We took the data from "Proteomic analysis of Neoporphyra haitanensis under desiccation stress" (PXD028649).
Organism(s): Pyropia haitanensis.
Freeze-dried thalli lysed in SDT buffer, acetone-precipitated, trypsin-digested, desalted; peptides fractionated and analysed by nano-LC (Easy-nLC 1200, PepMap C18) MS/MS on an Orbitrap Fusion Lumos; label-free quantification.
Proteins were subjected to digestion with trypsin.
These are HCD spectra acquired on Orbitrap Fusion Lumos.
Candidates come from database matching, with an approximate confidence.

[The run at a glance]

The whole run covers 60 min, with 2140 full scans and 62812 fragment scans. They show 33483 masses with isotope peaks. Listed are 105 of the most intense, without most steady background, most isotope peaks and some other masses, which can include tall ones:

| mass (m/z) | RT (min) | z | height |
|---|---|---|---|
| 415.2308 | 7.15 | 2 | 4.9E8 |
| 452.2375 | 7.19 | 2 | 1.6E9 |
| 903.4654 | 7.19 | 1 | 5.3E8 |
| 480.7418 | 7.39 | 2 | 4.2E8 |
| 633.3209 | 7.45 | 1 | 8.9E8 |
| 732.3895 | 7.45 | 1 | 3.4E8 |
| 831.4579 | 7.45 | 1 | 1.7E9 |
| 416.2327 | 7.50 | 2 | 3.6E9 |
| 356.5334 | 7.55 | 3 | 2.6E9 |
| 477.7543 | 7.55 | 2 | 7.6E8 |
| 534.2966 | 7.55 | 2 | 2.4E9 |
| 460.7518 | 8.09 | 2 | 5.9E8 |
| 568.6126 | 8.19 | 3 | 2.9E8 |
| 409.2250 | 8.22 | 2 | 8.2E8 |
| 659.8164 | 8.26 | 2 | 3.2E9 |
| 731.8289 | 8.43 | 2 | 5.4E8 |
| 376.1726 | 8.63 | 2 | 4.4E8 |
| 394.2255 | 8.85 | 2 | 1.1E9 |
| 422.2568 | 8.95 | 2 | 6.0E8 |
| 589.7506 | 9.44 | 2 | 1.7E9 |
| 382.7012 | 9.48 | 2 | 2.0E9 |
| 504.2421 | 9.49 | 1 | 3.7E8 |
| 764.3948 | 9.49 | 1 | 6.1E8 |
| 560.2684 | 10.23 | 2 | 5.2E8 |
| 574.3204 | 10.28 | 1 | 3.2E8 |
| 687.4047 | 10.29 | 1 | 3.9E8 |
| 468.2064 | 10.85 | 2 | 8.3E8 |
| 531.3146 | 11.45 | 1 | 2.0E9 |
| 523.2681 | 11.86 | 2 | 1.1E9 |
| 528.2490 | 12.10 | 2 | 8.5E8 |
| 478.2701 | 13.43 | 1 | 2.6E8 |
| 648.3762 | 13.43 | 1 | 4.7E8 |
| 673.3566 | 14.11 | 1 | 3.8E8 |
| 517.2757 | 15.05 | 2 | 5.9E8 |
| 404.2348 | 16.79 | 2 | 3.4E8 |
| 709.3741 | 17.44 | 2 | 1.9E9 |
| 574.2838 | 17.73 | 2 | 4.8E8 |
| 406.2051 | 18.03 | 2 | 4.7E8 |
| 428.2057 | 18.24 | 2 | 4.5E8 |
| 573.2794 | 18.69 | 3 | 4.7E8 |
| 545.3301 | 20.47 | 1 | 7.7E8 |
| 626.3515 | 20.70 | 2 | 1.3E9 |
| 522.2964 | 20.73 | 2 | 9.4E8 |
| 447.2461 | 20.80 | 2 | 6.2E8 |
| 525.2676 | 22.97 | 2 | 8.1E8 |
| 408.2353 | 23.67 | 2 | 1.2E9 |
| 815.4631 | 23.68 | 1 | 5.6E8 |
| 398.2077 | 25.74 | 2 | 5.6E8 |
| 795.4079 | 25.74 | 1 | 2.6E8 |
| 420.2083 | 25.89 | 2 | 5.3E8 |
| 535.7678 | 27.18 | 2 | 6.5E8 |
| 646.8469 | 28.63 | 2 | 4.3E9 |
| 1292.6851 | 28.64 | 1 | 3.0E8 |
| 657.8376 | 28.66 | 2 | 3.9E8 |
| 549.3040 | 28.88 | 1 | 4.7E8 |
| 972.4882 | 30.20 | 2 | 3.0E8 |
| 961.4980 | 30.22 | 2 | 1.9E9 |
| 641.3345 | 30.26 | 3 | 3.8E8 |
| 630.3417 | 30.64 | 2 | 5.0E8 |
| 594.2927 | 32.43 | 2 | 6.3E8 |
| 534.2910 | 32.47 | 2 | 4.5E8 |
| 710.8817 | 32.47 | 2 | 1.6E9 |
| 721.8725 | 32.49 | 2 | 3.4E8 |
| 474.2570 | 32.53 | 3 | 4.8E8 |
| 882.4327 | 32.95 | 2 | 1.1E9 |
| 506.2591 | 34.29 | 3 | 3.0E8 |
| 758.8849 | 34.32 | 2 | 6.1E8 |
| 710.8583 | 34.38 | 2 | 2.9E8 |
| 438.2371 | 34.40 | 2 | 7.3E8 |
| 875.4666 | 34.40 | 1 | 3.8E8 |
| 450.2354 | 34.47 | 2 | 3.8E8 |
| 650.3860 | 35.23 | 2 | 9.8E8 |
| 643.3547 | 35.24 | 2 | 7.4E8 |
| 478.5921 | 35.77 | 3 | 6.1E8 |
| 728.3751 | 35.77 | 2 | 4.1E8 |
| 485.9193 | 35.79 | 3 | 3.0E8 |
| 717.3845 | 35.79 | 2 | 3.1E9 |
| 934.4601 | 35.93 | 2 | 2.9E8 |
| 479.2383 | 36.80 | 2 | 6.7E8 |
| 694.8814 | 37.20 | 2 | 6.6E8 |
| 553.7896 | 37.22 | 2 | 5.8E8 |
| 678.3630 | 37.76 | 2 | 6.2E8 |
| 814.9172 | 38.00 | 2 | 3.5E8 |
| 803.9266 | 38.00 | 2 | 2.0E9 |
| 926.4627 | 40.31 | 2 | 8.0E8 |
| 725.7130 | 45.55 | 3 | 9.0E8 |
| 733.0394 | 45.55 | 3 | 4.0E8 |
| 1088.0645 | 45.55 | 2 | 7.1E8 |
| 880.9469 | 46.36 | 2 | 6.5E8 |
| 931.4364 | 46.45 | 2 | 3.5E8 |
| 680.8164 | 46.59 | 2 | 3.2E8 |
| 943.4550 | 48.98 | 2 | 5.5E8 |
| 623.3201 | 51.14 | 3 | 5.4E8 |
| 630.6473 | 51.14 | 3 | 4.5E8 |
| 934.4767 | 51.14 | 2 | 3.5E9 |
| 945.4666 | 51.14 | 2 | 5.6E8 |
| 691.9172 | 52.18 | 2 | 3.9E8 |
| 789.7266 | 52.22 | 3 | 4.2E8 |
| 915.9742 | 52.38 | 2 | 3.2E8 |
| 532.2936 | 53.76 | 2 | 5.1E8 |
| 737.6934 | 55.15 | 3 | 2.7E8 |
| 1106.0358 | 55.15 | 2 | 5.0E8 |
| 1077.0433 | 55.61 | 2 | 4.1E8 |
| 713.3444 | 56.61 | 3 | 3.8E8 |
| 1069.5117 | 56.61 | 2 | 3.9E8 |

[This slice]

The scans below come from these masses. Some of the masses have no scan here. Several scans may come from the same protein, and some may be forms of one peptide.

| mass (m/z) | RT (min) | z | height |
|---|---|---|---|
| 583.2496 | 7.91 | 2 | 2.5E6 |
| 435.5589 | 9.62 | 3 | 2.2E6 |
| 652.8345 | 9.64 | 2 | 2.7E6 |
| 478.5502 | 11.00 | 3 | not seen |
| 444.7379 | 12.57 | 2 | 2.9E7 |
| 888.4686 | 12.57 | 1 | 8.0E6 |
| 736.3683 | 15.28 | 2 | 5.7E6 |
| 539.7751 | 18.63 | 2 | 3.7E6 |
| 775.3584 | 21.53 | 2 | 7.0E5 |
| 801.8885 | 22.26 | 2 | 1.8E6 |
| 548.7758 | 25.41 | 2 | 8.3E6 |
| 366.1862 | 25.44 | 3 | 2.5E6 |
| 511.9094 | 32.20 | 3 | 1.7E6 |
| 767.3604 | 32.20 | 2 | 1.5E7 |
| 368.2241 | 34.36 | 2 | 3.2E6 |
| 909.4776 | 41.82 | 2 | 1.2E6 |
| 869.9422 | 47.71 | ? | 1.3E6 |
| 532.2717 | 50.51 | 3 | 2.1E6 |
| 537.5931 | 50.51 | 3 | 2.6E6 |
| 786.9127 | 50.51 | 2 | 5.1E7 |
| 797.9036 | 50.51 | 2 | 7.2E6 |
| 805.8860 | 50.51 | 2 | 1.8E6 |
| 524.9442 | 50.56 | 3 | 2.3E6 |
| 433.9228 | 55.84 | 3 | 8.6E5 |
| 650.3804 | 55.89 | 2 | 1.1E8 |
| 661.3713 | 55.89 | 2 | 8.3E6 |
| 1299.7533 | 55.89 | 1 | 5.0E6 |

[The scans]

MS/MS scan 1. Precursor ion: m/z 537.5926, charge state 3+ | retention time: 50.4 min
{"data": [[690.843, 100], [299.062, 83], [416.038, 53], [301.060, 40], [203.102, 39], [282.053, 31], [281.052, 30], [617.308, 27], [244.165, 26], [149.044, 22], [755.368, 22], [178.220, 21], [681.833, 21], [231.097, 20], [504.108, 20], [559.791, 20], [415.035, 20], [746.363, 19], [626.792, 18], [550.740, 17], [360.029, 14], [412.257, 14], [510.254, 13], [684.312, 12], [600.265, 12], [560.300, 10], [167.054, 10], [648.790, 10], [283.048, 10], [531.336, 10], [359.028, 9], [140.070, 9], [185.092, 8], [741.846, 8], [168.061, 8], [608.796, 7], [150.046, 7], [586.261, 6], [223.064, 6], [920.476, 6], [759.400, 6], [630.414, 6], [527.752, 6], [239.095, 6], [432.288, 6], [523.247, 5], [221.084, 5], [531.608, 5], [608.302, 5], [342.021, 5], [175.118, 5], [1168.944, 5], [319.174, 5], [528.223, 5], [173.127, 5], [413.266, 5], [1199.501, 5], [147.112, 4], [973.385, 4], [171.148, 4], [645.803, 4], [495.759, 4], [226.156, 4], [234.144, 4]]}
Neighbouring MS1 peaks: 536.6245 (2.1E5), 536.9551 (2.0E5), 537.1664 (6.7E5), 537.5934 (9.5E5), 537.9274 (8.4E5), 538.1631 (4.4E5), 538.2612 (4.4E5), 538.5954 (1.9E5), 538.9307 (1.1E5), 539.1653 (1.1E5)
Sequence: TEFDVVLEEVPAPK with a calcium ion in place of two protons (+37.947 Da) (unlocalised)
Reliability: probable
Could also be: -
From: Large ribosomal subunit protein bL12c (rpl12, M9PR03, Pyropia haitanensis)
Annotation: y1 147.112, y2 244.165, y4 412.257, y9²⁺ 510.254, y10²⁺ 559.791, y11²⁺ 617.308, y12²⁺ 690.843, y13²⁺ 755.368, b2 231.097, b10 1199.501, y2-H2O 226.156, y11-H2O²⁺ 608.302, y11-NH3²⁺ 608.796, y12-H2O²⁺ 681.833, y13-H2O²⁺ 746.363, a2 203.102

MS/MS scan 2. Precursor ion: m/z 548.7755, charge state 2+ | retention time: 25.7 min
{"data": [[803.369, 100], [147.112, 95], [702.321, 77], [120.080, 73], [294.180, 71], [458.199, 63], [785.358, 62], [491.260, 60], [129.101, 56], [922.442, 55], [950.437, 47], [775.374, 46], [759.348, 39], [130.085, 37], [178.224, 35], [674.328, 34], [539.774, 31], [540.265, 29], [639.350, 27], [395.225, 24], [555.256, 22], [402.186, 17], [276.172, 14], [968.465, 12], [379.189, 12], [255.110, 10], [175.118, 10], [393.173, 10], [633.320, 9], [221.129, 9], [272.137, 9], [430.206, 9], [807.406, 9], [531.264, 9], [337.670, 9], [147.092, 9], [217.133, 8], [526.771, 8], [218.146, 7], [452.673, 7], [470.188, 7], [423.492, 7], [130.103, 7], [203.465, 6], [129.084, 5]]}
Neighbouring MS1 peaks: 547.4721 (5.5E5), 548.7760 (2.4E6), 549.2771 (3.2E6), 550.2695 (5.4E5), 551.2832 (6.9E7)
Sequence: DRGEPFTFK
Reliability: secure
Could also be: -
From: Uncharacterized protein (I4F81_009915, A0ACC3CC75, Pyropia yezoensis)
Annotation: y1 147.112, y2 294.180, y3 395.225, y5 639.350, y8²⁺ 491.260, b2 272.137, b4 458.199, b5 555.256, b6 702.321, b7 803.369, b7²⁺ 402.186, b8 950.437, y1-H2O 129.101, y1-NH3 130.085, y2-H2O 276.172, y7-H2O 807.406, b2-NH3 255.110, b7-H2O 785.358, a4 430.206, a6 674.328, a7 775.374, a8 922.442, p-H2O²⁺ 539.774, p-NH3²⁺ 540.265, imm. F 120.080, y1-H2O M+1 130.103

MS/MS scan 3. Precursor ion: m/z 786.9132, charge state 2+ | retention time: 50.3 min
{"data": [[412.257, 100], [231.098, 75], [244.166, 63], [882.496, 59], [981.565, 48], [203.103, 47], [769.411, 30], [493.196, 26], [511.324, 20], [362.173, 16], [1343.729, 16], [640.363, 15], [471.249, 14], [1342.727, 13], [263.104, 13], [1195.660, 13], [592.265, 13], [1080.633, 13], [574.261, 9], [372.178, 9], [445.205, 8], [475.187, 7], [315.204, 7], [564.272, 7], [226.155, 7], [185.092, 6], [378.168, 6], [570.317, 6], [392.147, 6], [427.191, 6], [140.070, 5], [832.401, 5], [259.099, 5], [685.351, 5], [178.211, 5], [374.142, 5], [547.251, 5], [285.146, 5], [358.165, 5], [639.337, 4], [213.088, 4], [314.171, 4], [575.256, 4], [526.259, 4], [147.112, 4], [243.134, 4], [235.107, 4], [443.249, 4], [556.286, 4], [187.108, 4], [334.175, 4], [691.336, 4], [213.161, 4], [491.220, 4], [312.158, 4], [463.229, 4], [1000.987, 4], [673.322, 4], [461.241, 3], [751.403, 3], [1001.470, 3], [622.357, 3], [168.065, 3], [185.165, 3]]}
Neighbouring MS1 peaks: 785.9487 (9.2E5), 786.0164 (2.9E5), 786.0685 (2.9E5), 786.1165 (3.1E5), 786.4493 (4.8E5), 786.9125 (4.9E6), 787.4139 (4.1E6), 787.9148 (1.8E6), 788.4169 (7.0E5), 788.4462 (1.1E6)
Against scan 1, the neutral mass is about 37.94 Da lighter. The peaks in common include scan 1's b2, y1, y2 and y4.
Sequence: TEFDVVLEEVPAPK
Reliability: secure
Could also be: -
From: Large ribosomal subunit protein bL12c (rpl12, M9PR03, Pyropia haitanensis)
Annotation: y1 147.112, y2 244.166, y3 315.204, y4 412.257, y5 511.324, y6 640.363, y7 769.411, y8 882.496, y9 981.565, y10 1080.633, y11 1195.660, y12 1342.727, b2 231.098, b3 378.168, b4 493.196, b5 592.265, b6 691.336, y2-H2O 226.155, y6-H2O 622.357, y7-H2O 751.403, b2-H2O 213.088, b4-H2O 475.187, b6-H2O 673.322, a2 203.103, a5 564.272, internal VL-CO 185.165, internal VL 213.161, internal FD-CO 235.107, internal LE 243.134, internal FD 263.104, internal DVV 314.171, internal EEV 358.165, internal FDV 362.173, internal LEE 372.178, internal EFD 392.147, internal FDVV 461.241, internal VLEE 471.249, y12 M+1 1343.729

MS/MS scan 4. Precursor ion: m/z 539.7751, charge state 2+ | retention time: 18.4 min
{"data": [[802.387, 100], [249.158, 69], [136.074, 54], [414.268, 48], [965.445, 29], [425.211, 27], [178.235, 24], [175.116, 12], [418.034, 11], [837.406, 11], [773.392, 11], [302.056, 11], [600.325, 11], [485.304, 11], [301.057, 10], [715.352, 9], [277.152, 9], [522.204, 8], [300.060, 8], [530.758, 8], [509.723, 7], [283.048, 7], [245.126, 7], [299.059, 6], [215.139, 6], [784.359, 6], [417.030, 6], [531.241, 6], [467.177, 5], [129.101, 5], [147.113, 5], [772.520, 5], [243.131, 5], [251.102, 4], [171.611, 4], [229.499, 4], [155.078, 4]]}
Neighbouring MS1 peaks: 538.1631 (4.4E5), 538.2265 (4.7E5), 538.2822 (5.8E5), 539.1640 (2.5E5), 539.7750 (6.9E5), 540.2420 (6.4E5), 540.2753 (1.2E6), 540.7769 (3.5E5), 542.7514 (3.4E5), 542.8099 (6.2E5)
Sequence: LYSDDAPGLK
Reliability: secure
Could also be: -
From: Uncharacterized protein (I4F81_002785, A0ACC3BS05, Pyropia yezoensis)
Annotation: y1 147.113, y4 414.268, y5 485.304, y6 600.325, y7 715.352, y8 802.387, y9 965.445, b2 277.152, y1-H2O 129.101, a2 249.158, p-H2O²⁺ 530.758, internal YS 251.102, imm. Y 136.074

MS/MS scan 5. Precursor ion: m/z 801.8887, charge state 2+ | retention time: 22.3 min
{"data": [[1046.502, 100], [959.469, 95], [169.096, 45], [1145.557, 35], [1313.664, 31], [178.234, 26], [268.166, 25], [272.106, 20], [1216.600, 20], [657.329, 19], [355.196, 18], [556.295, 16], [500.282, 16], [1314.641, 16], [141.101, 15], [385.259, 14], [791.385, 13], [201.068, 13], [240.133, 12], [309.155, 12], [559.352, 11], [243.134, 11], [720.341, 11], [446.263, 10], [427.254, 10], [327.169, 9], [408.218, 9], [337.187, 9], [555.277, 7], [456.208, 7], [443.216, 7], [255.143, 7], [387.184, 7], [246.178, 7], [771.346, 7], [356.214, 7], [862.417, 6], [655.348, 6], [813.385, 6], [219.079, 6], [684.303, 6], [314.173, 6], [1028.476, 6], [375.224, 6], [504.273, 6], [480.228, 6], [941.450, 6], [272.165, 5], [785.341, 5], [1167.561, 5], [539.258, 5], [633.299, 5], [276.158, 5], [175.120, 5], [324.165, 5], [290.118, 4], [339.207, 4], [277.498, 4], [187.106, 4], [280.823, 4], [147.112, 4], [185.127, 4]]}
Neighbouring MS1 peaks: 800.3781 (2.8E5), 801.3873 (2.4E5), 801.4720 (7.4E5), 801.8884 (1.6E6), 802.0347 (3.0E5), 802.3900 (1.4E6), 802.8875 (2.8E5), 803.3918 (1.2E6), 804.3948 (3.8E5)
Sequence: MSAPAVSPAASEVEEK
Reliability: secure
Could also be: -
From: Large ribosomal subunit protein bL12c (rpl12, M9PR03, Pyropia haitanensis)
Annotation: y1 147.112, y2 276.158, y4 504.273, y5 633.299, y6 720.341, y7 791.385, y8 862.417, y9 959.469, y9²⁺ 480.228, y10 1046.502, y11 1145.557, y12 1216.600, y13 1313.664, y13²⁺ 657.329, b2 219.079, b3 290.118, y3-H2O 387.184, y9-H2O 941.450, y10-H2O 1028.476, b2-H2O 201.068, b3-H2O 272.106, b6-H2O 539.258, internal AP-CO 141.101, internal AP 169.096, internal VS 187.106, internal APA 240.133, internal PAV 268.166, internal SAPA 327.169, internal PAVS 355.196, internal PAASE 456.208, internal PAASEV 555.277

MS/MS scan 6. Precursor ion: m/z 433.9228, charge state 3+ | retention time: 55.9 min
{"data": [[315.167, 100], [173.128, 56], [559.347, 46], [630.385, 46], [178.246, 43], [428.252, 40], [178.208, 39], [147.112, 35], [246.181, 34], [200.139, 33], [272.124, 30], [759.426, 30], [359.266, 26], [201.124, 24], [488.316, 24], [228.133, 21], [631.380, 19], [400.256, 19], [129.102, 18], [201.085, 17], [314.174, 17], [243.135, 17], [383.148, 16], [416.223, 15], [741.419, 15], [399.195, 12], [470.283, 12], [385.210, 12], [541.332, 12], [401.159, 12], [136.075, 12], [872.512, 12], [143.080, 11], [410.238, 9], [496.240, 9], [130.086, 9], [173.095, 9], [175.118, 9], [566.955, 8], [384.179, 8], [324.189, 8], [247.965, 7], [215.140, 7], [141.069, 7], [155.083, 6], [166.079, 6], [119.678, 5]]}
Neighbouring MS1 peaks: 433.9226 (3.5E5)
Sequence: SLNLLEAAELVK
Reliability: secure
Could also be: -
From: Large ribosomal subunit protein bL12c (rpl12, M9PR03, Pyropia haitanensis)
Annotation: y1 147.112, y2 246.181, y3 359.266, y4 488.316, y5 559.347, y6 630.385, y7 759.426, y8 872.512, b2 201.124, b3 315.167, b4 428.252, b5 541.332, b7 741.419, y1-H2O 129.102, y1-NH3 130.086, b4-H2O 410.238, a2 173.128, a4 400.256, internal AA 143.080, internal LN-CO 200.139, internal LE-CO 215.140, internal LN 228.133, internal LE 243.135, internal EAA 272.124, internal LEA 314.174, internal LEAA 385.210

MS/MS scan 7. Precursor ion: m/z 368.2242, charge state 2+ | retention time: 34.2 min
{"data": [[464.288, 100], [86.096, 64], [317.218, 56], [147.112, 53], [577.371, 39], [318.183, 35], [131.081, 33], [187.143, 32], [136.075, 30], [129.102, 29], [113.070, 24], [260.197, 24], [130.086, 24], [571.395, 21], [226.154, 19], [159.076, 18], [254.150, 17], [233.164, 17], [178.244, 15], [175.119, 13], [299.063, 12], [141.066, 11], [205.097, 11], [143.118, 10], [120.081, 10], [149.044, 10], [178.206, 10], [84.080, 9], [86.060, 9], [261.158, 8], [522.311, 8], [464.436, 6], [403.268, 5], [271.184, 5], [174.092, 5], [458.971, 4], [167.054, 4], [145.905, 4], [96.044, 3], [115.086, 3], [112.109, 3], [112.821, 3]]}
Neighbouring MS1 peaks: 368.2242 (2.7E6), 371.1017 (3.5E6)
Sequence: GTIFGLK
Reliability: secure
Could also be: -
From: Uncharacterized protein (I4F81_005084, A0ACC3BWU5, Pyropia yezoensis)
Annotation: y1 147.112, y2 260.197, y3 317.218, y4 464.288, y5 577.371, b2 159.076, y1-H2O 129.102, y1-NH3 130.086, b2-H2O 141.066, b3-H2O 254.150, a2 131.081, internal FG 205.097, internal IF-CO 233.164, internal IF 261.158, internal IFG 318.183, imm. K-NH3 84.080, imm. L/I 86.096, imm. F 120.081

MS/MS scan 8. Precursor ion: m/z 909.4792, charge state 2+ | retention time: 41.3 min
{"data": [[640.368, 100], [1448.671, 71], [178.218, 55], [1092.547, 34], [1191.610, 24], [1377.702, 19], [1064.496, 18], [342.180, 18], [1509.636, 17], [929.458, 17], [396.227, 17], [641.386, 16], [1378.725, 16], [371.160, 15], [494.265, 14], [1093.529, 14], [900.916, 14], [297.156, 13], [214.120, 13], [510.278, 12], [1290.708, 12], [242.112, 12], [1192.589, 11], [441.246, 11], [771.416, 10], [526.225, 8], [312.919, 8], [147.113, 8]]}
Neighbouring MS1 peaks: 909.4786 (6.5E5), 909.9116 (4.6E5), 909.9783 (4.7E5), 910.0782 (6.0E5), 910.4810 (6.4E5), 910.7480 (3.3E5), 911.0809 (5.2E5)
Sequence: AGVNVSVVYGTMPPEAVK
Reliability: probable
Could also be: -
From: Uncharacterized protein (I4F81_005084, A0ACC3BWU5, Pyropia yezoensis)
Annotation: y1 147.113, y6 640.368, y7 771.416, y9 929.458, y10 1092.547, y11 1191.610, y13 1377.702, b4 342.180, b5 441.246, internal VN 214.120, internal PPEAV 494.265

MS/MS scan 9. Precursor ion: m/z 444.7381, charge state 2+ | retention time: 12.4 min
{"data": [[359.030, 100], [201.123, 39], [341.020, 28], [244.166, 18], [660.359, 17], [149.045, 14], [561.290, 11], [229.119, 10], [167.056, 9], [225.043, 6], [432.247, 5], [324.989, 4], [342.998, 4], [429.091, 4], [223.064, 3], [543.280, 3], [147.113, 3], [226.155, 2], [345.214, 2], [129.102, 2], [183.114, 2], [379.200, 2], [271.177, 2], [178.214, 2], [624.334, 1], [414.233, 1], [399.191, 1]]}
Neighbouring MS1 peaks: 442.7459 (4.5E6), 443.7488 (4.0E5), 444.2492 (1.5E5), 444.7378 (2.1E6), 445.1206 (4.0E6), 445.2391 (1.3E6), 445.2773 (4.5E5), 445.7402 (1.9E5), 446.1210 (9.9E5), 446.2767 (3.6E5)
Sequence: DLVESTPK
Reliability: secure
Could also be: -
From: Large ribosomal subunit protein bL12c (rpl12, M9PR03, Pyropia haitanensis)
Annotation: y1 147.113, y2 244.166, y3 345.214, y4 432.247, y5 561.290, y6 660.359, b2 229.119, y1-H2O 129.102, y2-H2O 226.155, y4-H2O 414.233, y5-H2O 543.280, a2 201.123

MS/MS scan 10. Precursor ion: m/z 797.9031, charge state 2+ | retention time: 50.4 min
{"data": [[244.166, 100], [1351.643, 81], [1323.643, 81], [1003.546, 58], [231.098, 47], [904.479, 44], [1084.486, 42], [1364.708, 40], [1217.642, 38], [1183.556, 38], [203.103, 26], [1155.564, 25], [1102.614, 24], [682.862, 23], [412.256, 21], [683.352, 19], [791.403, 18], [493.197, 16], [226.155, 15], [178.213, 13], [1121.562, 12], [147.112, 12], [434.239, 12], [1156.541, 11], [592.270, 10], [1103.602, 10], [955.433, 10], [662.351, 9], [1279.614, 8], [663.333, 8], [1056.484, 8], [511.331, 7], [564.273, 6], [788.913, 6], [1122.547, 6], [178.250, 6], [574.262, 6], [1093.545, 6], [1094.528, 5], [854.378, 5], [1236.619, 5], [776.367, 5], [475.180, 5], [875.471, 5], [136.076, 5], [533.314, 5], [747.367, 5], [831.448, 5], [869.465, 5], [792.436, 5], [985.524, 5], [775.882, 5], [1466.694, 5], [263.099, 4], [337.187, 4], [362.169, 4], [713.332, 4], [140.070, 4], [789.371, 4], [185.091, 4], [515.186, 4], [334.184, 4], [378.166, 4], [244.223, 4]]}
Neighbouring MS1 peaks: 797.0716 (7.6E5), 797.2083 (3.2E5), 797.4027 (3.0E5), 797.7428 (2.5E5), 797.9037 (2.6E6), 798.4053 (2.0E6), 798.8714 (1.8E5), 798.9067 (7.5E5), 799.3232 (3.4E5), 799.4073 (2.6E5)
Relative to scan 3, the neutral mass is about 21.98 Da heavier. Shared peaks include scan 3's b2, b3, b4, b5, y1, y2, y4 and y5. Shifted by that mass: scan 3's y7 to 791.403, y8 to 904.479, y9 to 1003.546, y10 to 1102.614, y11 to 1217.642.
Sequence: TEFDVVLEEVPAPK + a sodium ion in place of a proton (+21.982 Da) (site open)
Reliability: probable
Could also be: -
From: Large ribosomal subunit protein bL12c (rpl12, M9PR03, Pyropia haitanensis)
Annotation: y1 147.112, y2 244.166, y4 412.256, y5 511.331, y7 791.403, y8 904.479, y9 1003.546, y10 1102.614, y11 1217.642, y12 1364.708, y12²⁺ 682.862, b2 231.098, b3 378.166, b4 493.197, b5 592.270, b8 955.433, b9 1084.486, b10 1183.556, b12 1351.643, y2-H2O 226.155, y9-H2O 985.524, b4-H2O 475.180, b5-H2O 574.262, a2 203.103, a9 1056.484, a10 1155.564, a12 1323.643, internal FDV 362.169

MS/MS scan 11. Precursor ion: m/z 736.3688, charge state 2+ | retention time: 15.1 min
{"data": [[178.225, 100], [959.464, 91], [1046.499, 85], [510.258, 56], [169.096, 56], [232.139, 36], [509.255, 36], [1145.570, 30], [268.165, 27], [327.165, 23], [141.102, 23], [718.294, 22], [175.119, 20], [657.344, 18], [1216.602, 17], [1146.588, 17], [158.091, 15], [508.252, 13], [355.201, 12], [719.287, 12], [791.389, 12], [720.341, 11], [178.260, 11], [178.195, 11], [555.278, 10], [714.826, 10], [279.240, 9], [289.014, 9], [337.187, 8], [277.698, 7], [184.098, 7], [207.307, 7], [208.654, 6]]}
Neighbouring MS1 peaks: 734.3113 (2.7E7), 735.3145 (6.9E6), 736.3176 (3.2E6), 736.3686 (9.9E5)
Compared with scan 5, the neutral mass is about 131.04 Da lighter. Recurring here: scan 5's y6, y7, y9, y10, y11, y12 and y13²⁺.
Sequence: SAPAVSPAASEVEEK
Reliability: secure
Could also be: -
From: Large ribosomal subunit protein bL12c (rpl12, M9PR03, Pyropia haitanensis)
Annotation: y6 720.341, y7 791.389, y9 959.464, y10 1046.499, y11 1145.570, y12 1216.602, y13²⁺ 657.344, b4 327.165, internal PAV 268.165, internal PAASEV 555.278

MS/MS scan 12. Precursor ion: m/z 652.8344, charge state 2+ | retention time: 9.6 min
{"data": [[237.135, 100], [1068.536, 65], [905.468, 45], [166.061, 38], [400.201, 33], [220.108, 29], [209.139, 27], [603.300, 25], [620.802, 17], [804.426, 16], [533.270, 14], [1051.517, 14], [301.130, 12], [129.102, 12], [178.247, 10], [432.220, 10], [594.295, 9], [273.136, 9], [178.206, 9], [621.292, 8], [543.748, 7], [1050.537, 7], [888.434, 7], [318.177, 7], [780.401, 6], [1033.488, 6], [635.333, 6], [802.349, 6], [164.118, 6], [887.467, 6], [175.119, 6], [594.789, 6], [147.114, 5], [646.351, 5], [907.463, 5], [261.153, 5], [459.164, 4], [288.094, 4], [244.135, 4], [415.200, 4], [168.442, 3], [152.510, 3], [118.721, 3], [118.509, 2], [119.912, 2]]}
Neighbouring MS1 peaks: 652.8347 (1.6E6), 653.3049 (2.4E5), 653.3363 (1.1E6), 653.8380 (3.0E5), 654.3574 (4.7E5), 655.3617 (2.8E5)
Sequence: VHYTGTLTNGNK
Reliability: secure
Could also be: -
From: Uncharacterized protein (I4F81_009915, A0ACC3CC75, Pyropia yezoensis)
Annotation: y1 147.114, y2 261.153, y3 318.177, y4 432.220, y5 533.270, y6 646.351, y8 804.426, y9 905.468, y10 1068.536, y11²⁺ 603.300, b2 237.135, b3 400.201, y1-H2O 129.102, y4-NH3 415.200, y9-H2O 887.467, y9-NH3 888.434, y10-H2O 1050.537, y10-NH3 1051.517, y11-H2O²⁺ 594.295, y11-NH3²⁺ 594.789, a2 209.139, internal HY-CO 273.136, internal HY 301.130

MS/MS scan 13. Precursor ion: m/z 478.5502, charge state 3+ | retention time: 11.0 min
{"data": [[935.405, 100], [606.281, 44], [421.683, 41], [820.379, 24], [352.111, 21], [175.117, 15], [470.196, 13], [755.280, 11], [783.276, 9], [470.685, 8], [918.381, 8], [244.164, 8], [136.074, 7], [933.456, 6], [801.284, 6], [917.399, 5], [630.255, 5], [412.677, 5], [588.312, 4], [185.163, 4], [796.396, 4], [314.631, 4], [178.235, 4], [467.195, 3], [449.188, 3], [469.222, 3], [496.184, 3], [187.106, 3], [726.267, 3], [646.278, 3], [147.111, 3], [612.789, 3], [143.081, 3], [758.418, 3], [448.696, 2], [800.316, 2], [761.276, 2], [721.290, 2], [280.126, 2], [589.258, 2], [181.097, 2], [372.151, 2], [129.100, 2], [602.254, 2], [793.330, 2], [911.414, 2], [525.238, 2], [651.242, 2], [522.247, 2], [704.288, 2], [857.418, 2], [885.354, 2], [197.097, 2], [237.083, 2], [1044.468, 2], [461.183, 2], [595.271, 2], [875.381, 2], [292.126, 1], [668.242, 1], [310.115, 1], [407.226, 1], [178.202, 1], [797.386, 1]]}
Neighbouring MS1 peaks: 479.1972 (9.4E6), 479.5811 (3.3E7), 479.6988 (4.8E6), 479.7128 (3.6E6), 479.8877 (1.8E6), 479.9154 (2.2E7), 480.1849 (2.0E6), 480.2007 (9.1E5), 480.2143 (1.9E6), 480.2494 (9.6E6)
Sequence: AAADGHDPEYYPK
Reliability: probable
Could also be: -
From: Uncharacterized protein (I4F81_005084, A0ACC3BWU5, Pyropia yezoensis)
Annotation: y1 147.111, y2 244.164, y3 407.226, y7 911.414, y11²⁺ 646.278, b2 143.081, y1-H2O 129.100, y10-NH3²⁺ 602.254, imm. Y 136.074

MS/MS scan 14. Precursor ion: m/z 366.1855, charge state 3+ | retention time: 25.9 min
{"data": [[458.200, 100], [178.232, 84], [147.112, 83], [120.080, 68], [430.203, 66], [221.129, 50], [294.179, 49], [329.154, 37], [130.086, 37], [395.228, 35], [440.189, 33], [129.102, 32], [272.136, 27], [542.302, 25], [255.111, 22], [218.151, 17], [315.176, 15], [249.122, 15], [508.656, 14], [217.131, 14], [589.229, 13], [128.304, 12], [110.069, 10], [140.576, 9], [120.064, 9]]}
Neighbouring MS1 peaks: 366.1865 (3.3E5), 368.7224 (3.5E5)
The same neutral mass as scan 2, at another charge and at about the same time. Shared peaks include scan 2's b2, b4, y1, y2 and y3.
Sequence: DRGEPFTFK
Reliability: secure
Could also be: -
From: Uncharacterized protein (I4F81_009915, A0ACC3CC75, Pyropia yezoensis)
Annotation: y1 147.112, y2 294.179, y3 395.228, y4 542.302, b2 272.136, b3 329.154, b4 458.200, y1-H2O 129.102, y1-NH3 130.086, b2-NH3 255.111, b4-H2O 440.189, a4 430.203, internal FT-CO 221.129, internal FT 249.122, imm. F 120.080

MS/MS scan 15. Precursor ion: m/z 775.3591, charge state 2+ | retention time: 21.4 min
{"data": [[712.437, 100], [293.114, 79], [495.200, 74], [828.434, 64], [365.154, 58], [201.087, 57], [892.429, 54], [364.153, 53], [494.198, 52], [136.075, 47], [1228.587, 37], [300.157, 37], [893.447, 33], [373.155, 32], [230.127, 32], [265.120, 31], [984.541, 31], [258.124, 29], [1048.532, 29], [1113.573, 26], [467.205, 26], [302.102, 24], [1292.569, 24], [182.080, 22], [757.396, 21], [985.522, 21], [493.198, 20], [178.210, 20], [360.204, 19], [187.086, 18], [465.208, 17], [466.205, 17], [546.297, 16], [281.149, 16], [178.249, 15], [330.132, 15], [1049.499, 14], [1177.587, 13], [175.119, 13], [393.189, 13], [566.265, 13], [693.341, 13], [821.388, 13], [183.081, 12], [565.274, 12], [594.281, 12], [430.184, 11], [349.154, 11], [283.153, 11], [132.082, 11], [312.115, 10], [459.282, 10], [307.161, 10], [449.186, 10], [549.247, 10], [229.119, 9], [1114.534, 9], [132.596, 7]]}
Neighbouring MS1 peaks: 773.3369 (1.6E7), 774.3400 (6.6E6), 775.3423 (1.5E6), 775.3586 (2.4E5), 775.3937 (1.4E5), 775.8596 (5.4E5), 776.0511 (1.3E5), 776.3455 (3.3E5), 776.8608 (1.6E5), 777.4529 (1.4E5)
Sequence: AWDEGVAQM[Oxidation]SVGQR
Reliability: secure
Could also be: -
From: Uncharacterized protein (I4F81_009915, A0ACC3CC75, Pyropia yezoensis)
Annotation: y1 175.119, y3 360.204, y5 546.297, y6 693.341, y7 821.388, y8 892.429, y10 1048.532, y12 1292.569, b2 258.124, b3 373.155, y7-CH4SO 757.396, y8-CH4SO 828.434, y12-CH4SO 1228.587, a2 230.127

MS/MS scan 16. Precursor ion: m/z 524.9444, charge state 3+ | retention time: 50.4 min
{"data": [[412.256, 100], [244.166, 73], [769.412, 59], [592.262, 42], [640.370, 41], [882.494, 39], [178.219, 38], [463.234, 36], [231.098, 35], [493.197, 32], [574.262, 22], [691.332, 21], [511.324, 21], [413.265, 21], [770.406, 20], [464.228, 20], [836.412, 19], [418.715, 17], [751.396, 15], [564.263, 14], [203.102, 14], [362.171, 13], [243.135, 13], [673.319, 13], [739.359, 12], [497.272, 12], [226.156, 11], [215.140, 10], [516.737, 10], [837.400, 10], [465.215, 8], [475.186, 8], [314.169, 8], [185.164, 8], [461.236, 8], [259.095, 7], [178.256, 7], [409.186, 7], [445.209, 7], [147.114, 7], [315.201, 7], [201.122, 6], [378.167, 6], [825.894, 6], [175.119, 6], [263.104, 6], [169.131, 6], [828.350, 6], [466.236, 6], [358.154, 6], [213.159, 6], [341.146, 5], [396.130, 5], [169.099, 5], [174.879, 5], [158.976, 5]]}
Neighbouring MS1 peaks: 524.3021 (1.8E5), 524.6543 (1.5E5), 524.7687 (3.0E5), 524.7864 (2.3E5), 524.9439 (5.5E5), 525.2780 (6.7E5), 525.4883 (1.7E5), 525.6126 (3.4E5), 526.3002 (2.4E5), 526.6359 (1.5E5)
The same neutral mass as scan 3, in a different charge state and at about the same time. Recurring here: scan 3's y1, y2, y3, y4, y5, y6, y7 and y8.
Sequence: TEFDVVLEEVPAPK
Reliability: secure
Could also be: -
From: Large ribosomal subunit protein bL12c (rpl12, M9PR03, Pyropia haitanensis)
Annotation: y1 147.114, y2 244.166, y3 315.201, y4 412.256, y5 511.324, y6 640.370, y7 769.412, y8 882.494, b2 231.098, b3 378.167, b4 493.197, b5 592.262, b6 691.332, y2-H2O 226.156, y7-H2O 751.396, b4-H2O 475.186, b6-H2O 673.319, a2 203.102, a5 564.263, internal PA 169.099, internal VL-CO 185.164, internal VL 213.159, internal LE-CO 215.140, internal LE 243.135, internal EE 259.095, internal FD 263.104, internal DVV 314.169, internal FDV 362.171

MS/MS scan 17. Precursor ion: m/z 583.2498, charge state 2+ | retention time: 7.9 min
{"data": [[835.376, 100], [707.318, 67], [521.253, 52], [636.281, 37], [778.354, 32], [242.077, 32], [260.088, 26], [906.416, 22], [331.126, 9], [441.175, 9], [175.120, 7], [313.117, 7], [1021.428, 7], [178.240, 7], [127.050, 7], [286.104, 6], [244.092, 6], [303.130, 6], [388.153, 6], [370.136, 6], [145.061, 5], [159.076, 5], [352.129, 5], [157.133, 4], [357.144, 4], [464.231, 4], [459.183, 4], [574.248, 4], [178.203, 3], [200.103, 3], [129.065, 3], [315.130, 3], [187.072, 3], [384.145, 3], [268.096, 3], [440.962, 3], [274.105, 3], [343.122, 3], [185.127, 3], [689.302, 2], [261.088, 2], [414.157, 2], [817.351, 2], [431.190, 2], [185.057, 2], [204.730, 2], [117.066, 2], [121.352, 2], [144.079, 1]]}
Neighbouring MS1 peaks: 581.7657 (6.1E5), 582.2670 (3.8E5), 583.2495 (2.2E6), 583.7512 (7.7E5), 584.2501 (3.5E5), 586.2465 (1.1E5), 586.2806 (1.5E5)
Sequence: GSDAGAADGGTMR
Reliability: secure
Could also be: -
From: Uncharacterized protein (I4F81_005084, A0ACC3BWU5, Pyropia yezoensis)
Annotation: y1 175.120, y4 464.231, y5 521.253, y6 636.281, y7 707.318, y8 778.354, y9 835.376, y10 906.416, b2 145.061, b3 260.088, b4 331.126, b5 388.153, b6 459.183, y7-H2O 689.302, b2-H2O 127.050, b3-H2O 242.077, b4-H2O 313.117, b5-H2O 370.136, b6-H2O 441.175, a2 117.066, a4 303.130, a6 431.190, p-H2O²⁺ 574.248, internal AG 129.065, internal GT 159.076, internal DA 187.072, internal AGA 200.103, internal DAG 244.092, internal SDA 274.105, internal DAGA 315.130

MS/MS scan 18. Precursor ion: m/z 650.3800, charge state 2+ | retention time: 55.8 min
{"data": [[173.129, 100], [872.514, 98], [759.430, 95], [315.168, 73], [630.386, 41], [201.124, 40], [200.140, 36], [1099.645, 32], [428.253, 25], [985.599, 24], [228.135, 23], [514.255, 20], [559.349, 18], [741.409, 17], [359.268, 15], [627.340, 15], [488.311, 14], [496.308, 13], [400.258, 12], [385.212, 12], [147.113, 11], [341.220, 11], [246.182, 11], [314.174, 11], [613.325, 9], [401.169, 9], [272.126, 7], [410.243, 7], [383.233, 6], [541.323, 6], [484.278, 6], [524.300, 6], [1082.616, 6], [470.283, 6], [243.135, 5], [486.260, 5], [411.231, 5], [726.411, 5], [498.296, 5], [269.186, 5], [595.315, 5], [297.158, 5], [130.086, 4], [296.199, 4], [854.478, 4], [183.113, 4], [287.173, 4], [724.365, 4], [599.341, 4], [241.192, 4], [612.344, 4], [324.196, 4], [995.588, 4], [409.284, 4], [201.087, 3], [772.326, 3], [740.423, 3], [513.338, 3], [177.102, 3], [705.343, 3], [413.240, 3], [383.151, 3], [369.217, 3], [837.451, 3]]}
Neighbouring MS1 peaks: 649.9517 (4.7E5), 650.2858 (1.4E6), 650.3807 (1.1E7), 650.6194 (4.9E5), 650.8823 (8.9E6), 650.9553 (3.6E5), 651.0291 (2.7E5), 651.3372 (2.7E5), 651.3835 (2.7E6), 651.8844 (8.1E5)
The same neutral mass as scan 6, in a different charge state and at about the same time. The peaks in common include that scan's y1, y2, y3, y4, y5, y6, y7 and y8.
Sequence: SLNLLEAAELVK
Reliability: secure
Could also be: -
From: Large ribosomal subunit protein bL12c (rpl12, M9PR03, Pyropia haitanensis)
Annotation: y1 147.113, y2 246.182, y3 359.268, y4 488.311, y5 559.349, y6 630.386, y7 759.430, y8 872.514, y9 985.599, y10 1099.645, b2 201.124, b3 315.168, b4 428.253, y1-NH3 130.086, y10-NH3 1082.616, y10-H2O²⁺ 541.323, b2-H2O 183.113, b3-H2O 297.158, b4-H2O 410.243, b4-NH3 411.231, a2 173.129, a3 287.173, a4 400.258, internal LN-CO 200.140, internal EA 201.087, internal LN 228.135, internal LE 243.135, internal EAA 272.126, internal LEA 314.174, internal LNL 341.220, internal LEAA 385.212, internal EAAE 401.169, internal AELV 413.240

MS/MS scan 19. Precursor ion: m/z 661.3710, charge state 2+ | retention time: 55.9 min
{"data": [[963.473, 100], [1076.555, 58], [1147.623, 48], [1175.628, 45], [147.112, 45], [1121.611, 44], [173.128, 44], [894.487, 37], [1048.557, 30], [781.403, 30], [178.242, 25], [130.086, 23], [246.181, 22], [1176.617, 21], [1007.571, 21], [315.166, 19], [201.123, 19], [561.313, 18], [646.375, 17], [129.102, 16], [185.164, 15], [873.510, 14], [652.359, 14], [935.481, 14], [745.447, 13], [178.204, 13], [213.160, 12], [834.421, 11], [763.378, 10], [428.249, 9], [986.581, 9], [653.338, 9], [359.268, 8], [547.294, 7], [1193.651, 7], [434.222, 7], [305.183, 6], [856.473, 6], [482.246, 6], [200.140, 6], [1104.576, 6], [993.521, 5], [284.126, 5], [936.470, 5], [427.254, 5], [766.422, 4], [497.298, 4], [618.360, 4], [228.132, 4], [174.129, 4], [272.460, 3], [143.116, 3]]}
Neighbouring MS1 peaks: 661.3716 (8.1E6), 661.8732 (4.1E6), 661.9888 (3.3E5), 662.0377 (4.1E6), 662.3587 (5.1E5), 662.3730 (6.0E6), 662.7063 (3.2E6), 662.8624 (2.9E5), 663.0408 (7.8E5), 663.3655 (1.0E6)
Compared with scan 6, this peptide measures about 21.98 Da heavier. Shared peaks include that scan's b2, b3, b4, y1, y2 and y3. Moved by the same mass: that scan's y6 to 652.359, y7 to 781.403, y8 to 894.487.
Sequence: SLNLLEAAELVK plus a sodium ion in place of a proton (+21.982 Da), site not determined
Reliability: probable
Could also be: -
From: Large ribosomal subunit protein bL12c (rpl12, M9PR03, Pyropia haitanensis)
Annotation: y1 147.112, y2 246.181, y3 359.268, y6 652.359, y7 781.403, y8 894.487, y9 1007.571, y10 1121.611, y10²⁺ 561.313, b2 201.123, b3 315.166, b4 428.249, b9 963.473, b10 1076.555, b11 1175.628, y1-H2O 129.102, y1-NH3 130.086, a2 173.128, a9 935.481, a10 1048.557, a11 1147.623, internal LV-CO 185.164, internal LN-CO 200.140, internal LV 213.160, internal LN 228.132, internal LLEA 427.254, a2 M+1 174.129

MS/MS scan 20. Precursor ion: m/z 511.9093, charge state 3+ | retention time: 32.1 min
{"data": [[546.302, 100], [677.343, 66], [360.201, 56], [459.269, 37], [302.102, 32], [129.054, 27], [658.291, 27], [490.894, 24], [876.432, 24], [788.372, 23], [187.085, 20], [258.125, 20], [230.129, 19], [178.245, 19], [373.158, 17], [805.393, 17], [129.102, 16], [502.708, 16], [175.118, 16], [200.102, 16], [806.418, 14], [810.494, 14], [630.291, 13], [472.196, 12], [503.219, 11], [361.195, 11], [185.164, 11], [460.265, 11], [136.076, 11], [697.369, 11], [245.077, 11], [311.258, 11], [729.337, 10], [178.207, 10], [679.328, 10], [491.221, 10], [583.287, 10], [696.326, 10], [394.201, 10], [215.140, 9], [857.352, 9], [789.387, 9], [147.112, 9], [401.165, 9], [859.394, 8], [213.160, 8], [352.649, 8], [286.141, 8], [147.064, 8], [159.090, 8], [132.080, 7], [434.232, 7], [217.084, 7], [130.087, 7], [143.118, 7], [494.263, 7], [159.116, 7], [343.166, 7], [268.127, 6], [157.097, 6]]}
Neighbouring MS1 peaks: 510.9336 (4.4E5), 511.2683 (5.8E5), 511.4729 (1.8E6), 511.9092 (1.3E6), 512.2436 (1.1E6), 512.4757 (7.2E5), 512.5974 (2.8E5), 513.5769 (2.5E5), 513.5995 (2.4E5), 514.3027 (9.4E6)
Relative to scan 15, the neutral mass is about 16.00 Da lighter. Recurring here: scan 15's b2, y1, y3 and y5. Moved by the same mass: scan 15's y6 to 677.343, y7 to 805.393, y8 to 876.432.
Sequence: AWDEGVAQMSVGQR
Reliability: secure
Could also be: -
From: Uncharacterized protein (I4F81_009915, A0ACC3CC75, Pyropia yezoensis)
Annotation: y1 175.118, y3 360.201, y4 459.269, y5 546.302, y6 677.343, y7 805.393, y8 876.432, b2 258.125, b6 658.291, y7-NH3 788.372, y7-H2O²⁺ 394.201, y12-NH3²⁺ 630.291, a2 230.129, internal GV-CO 129.102, internal GV 157.097, internal AQ 200.102, internal DE-CO 217.084, internal DE 245.077, internal EGV 286.141, internal DEG 302.102, internal DEGV 401.165, imm. W 159.090

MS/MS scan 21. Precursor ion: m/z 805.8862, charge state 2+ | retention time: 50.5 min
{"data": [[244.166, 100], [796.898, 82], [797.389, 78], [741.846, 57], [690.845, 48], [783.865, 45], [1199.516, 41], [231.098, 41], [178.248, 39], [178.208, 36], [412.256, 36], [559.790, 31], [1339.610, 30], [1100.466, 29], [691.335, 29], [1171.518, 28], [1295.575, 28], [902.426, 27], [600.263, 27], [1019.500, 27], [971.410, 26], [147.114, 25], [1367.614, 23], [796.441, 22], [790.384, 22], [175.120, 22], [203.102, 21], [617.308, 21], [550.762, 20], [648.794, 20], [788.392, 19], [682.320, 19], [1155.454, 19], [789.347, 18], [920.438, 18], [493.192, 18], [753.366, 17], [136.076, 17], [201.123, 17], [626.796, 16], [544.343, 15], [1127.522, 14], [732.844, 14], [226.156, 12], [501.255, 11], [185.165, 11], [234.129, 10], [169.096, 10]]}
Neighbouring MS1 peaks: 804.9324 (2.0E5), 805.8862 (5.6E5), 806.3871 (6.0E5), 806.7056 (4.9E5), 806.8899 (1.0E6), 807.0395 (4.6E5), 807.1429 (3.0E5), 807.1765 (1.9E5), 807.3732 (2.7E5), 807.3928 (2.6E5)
The same neutral mass as scan 1, in a different charge state and at about the same time. Recurring here: scan 1's b2, b10, y1, y2, y4, y10²⁺, y11²⁺ and y12²⁺.
Sequence: TEFDVVLEEVPAPK + a calcium ion in place of two protons (+37.947 Da) (site open)
Reliability: probable
Could also be: -
From: Large ribosomal subunit protein bL12c (rpl12, M9PR03, Pyropia haitanensis)
Annotation: y1 147.114, y2 244.166, y4 412.256, y8 920.438, y9 1019.500, y10²⁺ 559.790, y11²⁺ 617.308, y12²⁺ 690.845, b2 231.098, b4 493.192, b6 691.335, b8 971.410, b9 1100.466, b10 1199.516, b12 1367.614, y2-H2O 226.156, y7-H2O 789.347, y8-H2O 902.426, y9-H2O²⁺ 501.255, y12-NH3²⁺ 682.320, a2 203.102, a10 1171.518, a12 1339.610, internal PA 169.096

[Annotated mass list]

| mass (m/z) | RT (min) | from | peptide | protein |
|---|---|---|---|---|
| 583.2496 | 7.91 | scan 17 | GSDAGAADGGTMR | Uncharacterized protein (A0ACC3BWU5) |
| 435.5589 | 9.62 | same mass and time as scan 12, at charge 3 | VHYTGTLTNGNK | Uncharacterized protein (A0ACC3CC75) |
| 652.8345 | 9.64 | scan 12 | VHYTGTLTNGNK | Uncharacterized protein (A0ACC3CC75) |
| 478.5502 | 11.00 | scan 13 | AAADGHDPEYYPK | Uncharacterized protein (A0ACC3BWU5) |
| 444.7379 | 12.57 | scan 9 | DLVESTPK | rpl12 |
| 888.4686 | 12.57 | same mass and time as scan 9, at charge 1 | DLVESTPK | rpl12 |
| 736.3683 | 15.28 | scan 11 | SAPAVSPAASEVEEK | rpl12 |
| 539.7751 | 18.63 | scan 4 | LYSDDAPGLK | Uncharacterized protein (A0ACC3BS05) |
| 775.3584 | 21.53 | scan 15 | AWDEGVAQM[Oxidation]SVGQR | Uncharacterized protein (A0ACC3CC75) |
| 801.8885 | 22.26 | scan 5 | MSAPAVSPAASEVEEK | rpl12 |
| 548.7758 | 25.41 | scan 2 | DRGEPFTFK | Uncharacterized protein (A0ACC3CC75) |
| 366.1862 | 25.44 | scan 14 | DRGEPFTFK | Uncharacterized protein (A0ACC3CC75) |
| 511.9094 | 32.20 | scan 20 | AWDEGVAQMSVGQR | Uncharacterized protein (A0ACC3CC75) |
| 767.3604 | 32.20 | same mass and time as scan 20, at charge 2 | AWDEGVAQMSVGQR | Uncharacterized protein (A0ACC3CC75) |
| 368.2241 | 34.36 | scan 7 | GTIFGLK | Uncharacterized protein (A0ACC3BWU5) |
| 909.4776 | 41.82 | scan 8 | AGVNVSVVYGTMPPEAVK | Uncharacterized protein (A0ACC3BWU5) |
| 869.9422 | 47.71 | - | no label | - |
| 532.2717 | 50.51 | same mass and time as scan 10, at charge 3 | TEFDVVLEEVPAPK + a sodium ion in place of a proton (+21.982 Da) (site open) | rpl12 |
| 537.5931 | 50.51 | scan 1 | TEFDVVLEEVPAPK plus a calcium ion in place of two protons (+37.947 Da), site not determined | rpl12 |
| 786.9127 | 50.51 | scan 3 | TEFDVVLEEVPAPK | rpl12 |
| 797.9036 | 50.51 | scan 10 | TEFDVVLEEVPAPK, carrying a sodium ion in place of a proton (+21.982 Da) at an undetermined site | rpl12 |
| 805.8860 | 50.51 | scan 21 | TEFDVVLEEVPAPK, carrying a calcium ion in place of two protons (+37.947 Da) at an undetermined site | rpl12 |
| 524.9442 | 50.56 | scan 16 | TEFDVVLEEVPAPK | rpl12 |
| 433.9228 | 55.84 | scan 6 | SLNLLEAAELVK | rpl12 |
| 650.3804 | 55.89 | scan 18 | SLNLLEAAELVK | rpl12 |
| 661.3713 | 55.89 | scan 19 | SLNLLEAAELVK with a sodium ion in place of a proton (+21.982 Da) (unlocalised) | rpl12 |
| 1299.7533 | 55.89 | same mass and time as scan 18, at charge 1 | SLNLLEAAELVK | rpl12 |

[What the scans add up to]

- Scans 1, 3, 5, 6, 9, 10, 11, 16, 18, 19 and 21: 5 peptides of Large ribosomal subunit protein bL12c (rpl12, M9PR03, Pyropia haitanensis). These scans cover residues 14-25, 44-73 and 94-101 of its 129 residues.
- Scans 2, 12, 14, 15 and 20: 3 peptides of Uncharacterized protein (I4F81_009915, A0ACC3CC75, Pyropia yezoensis). These scans cover residues 24-35, 41-49 and 58-71 of its 107 residues.
- Scans 7, 8, 13 and 17: 4 peptides of Uncharacterized protein (I4F81_005084, A0ACC3BWU5, Pyropia yezoensis). These scans cover residues 76-88, 142-159, 240-252 and 340-346 of its 390 residues.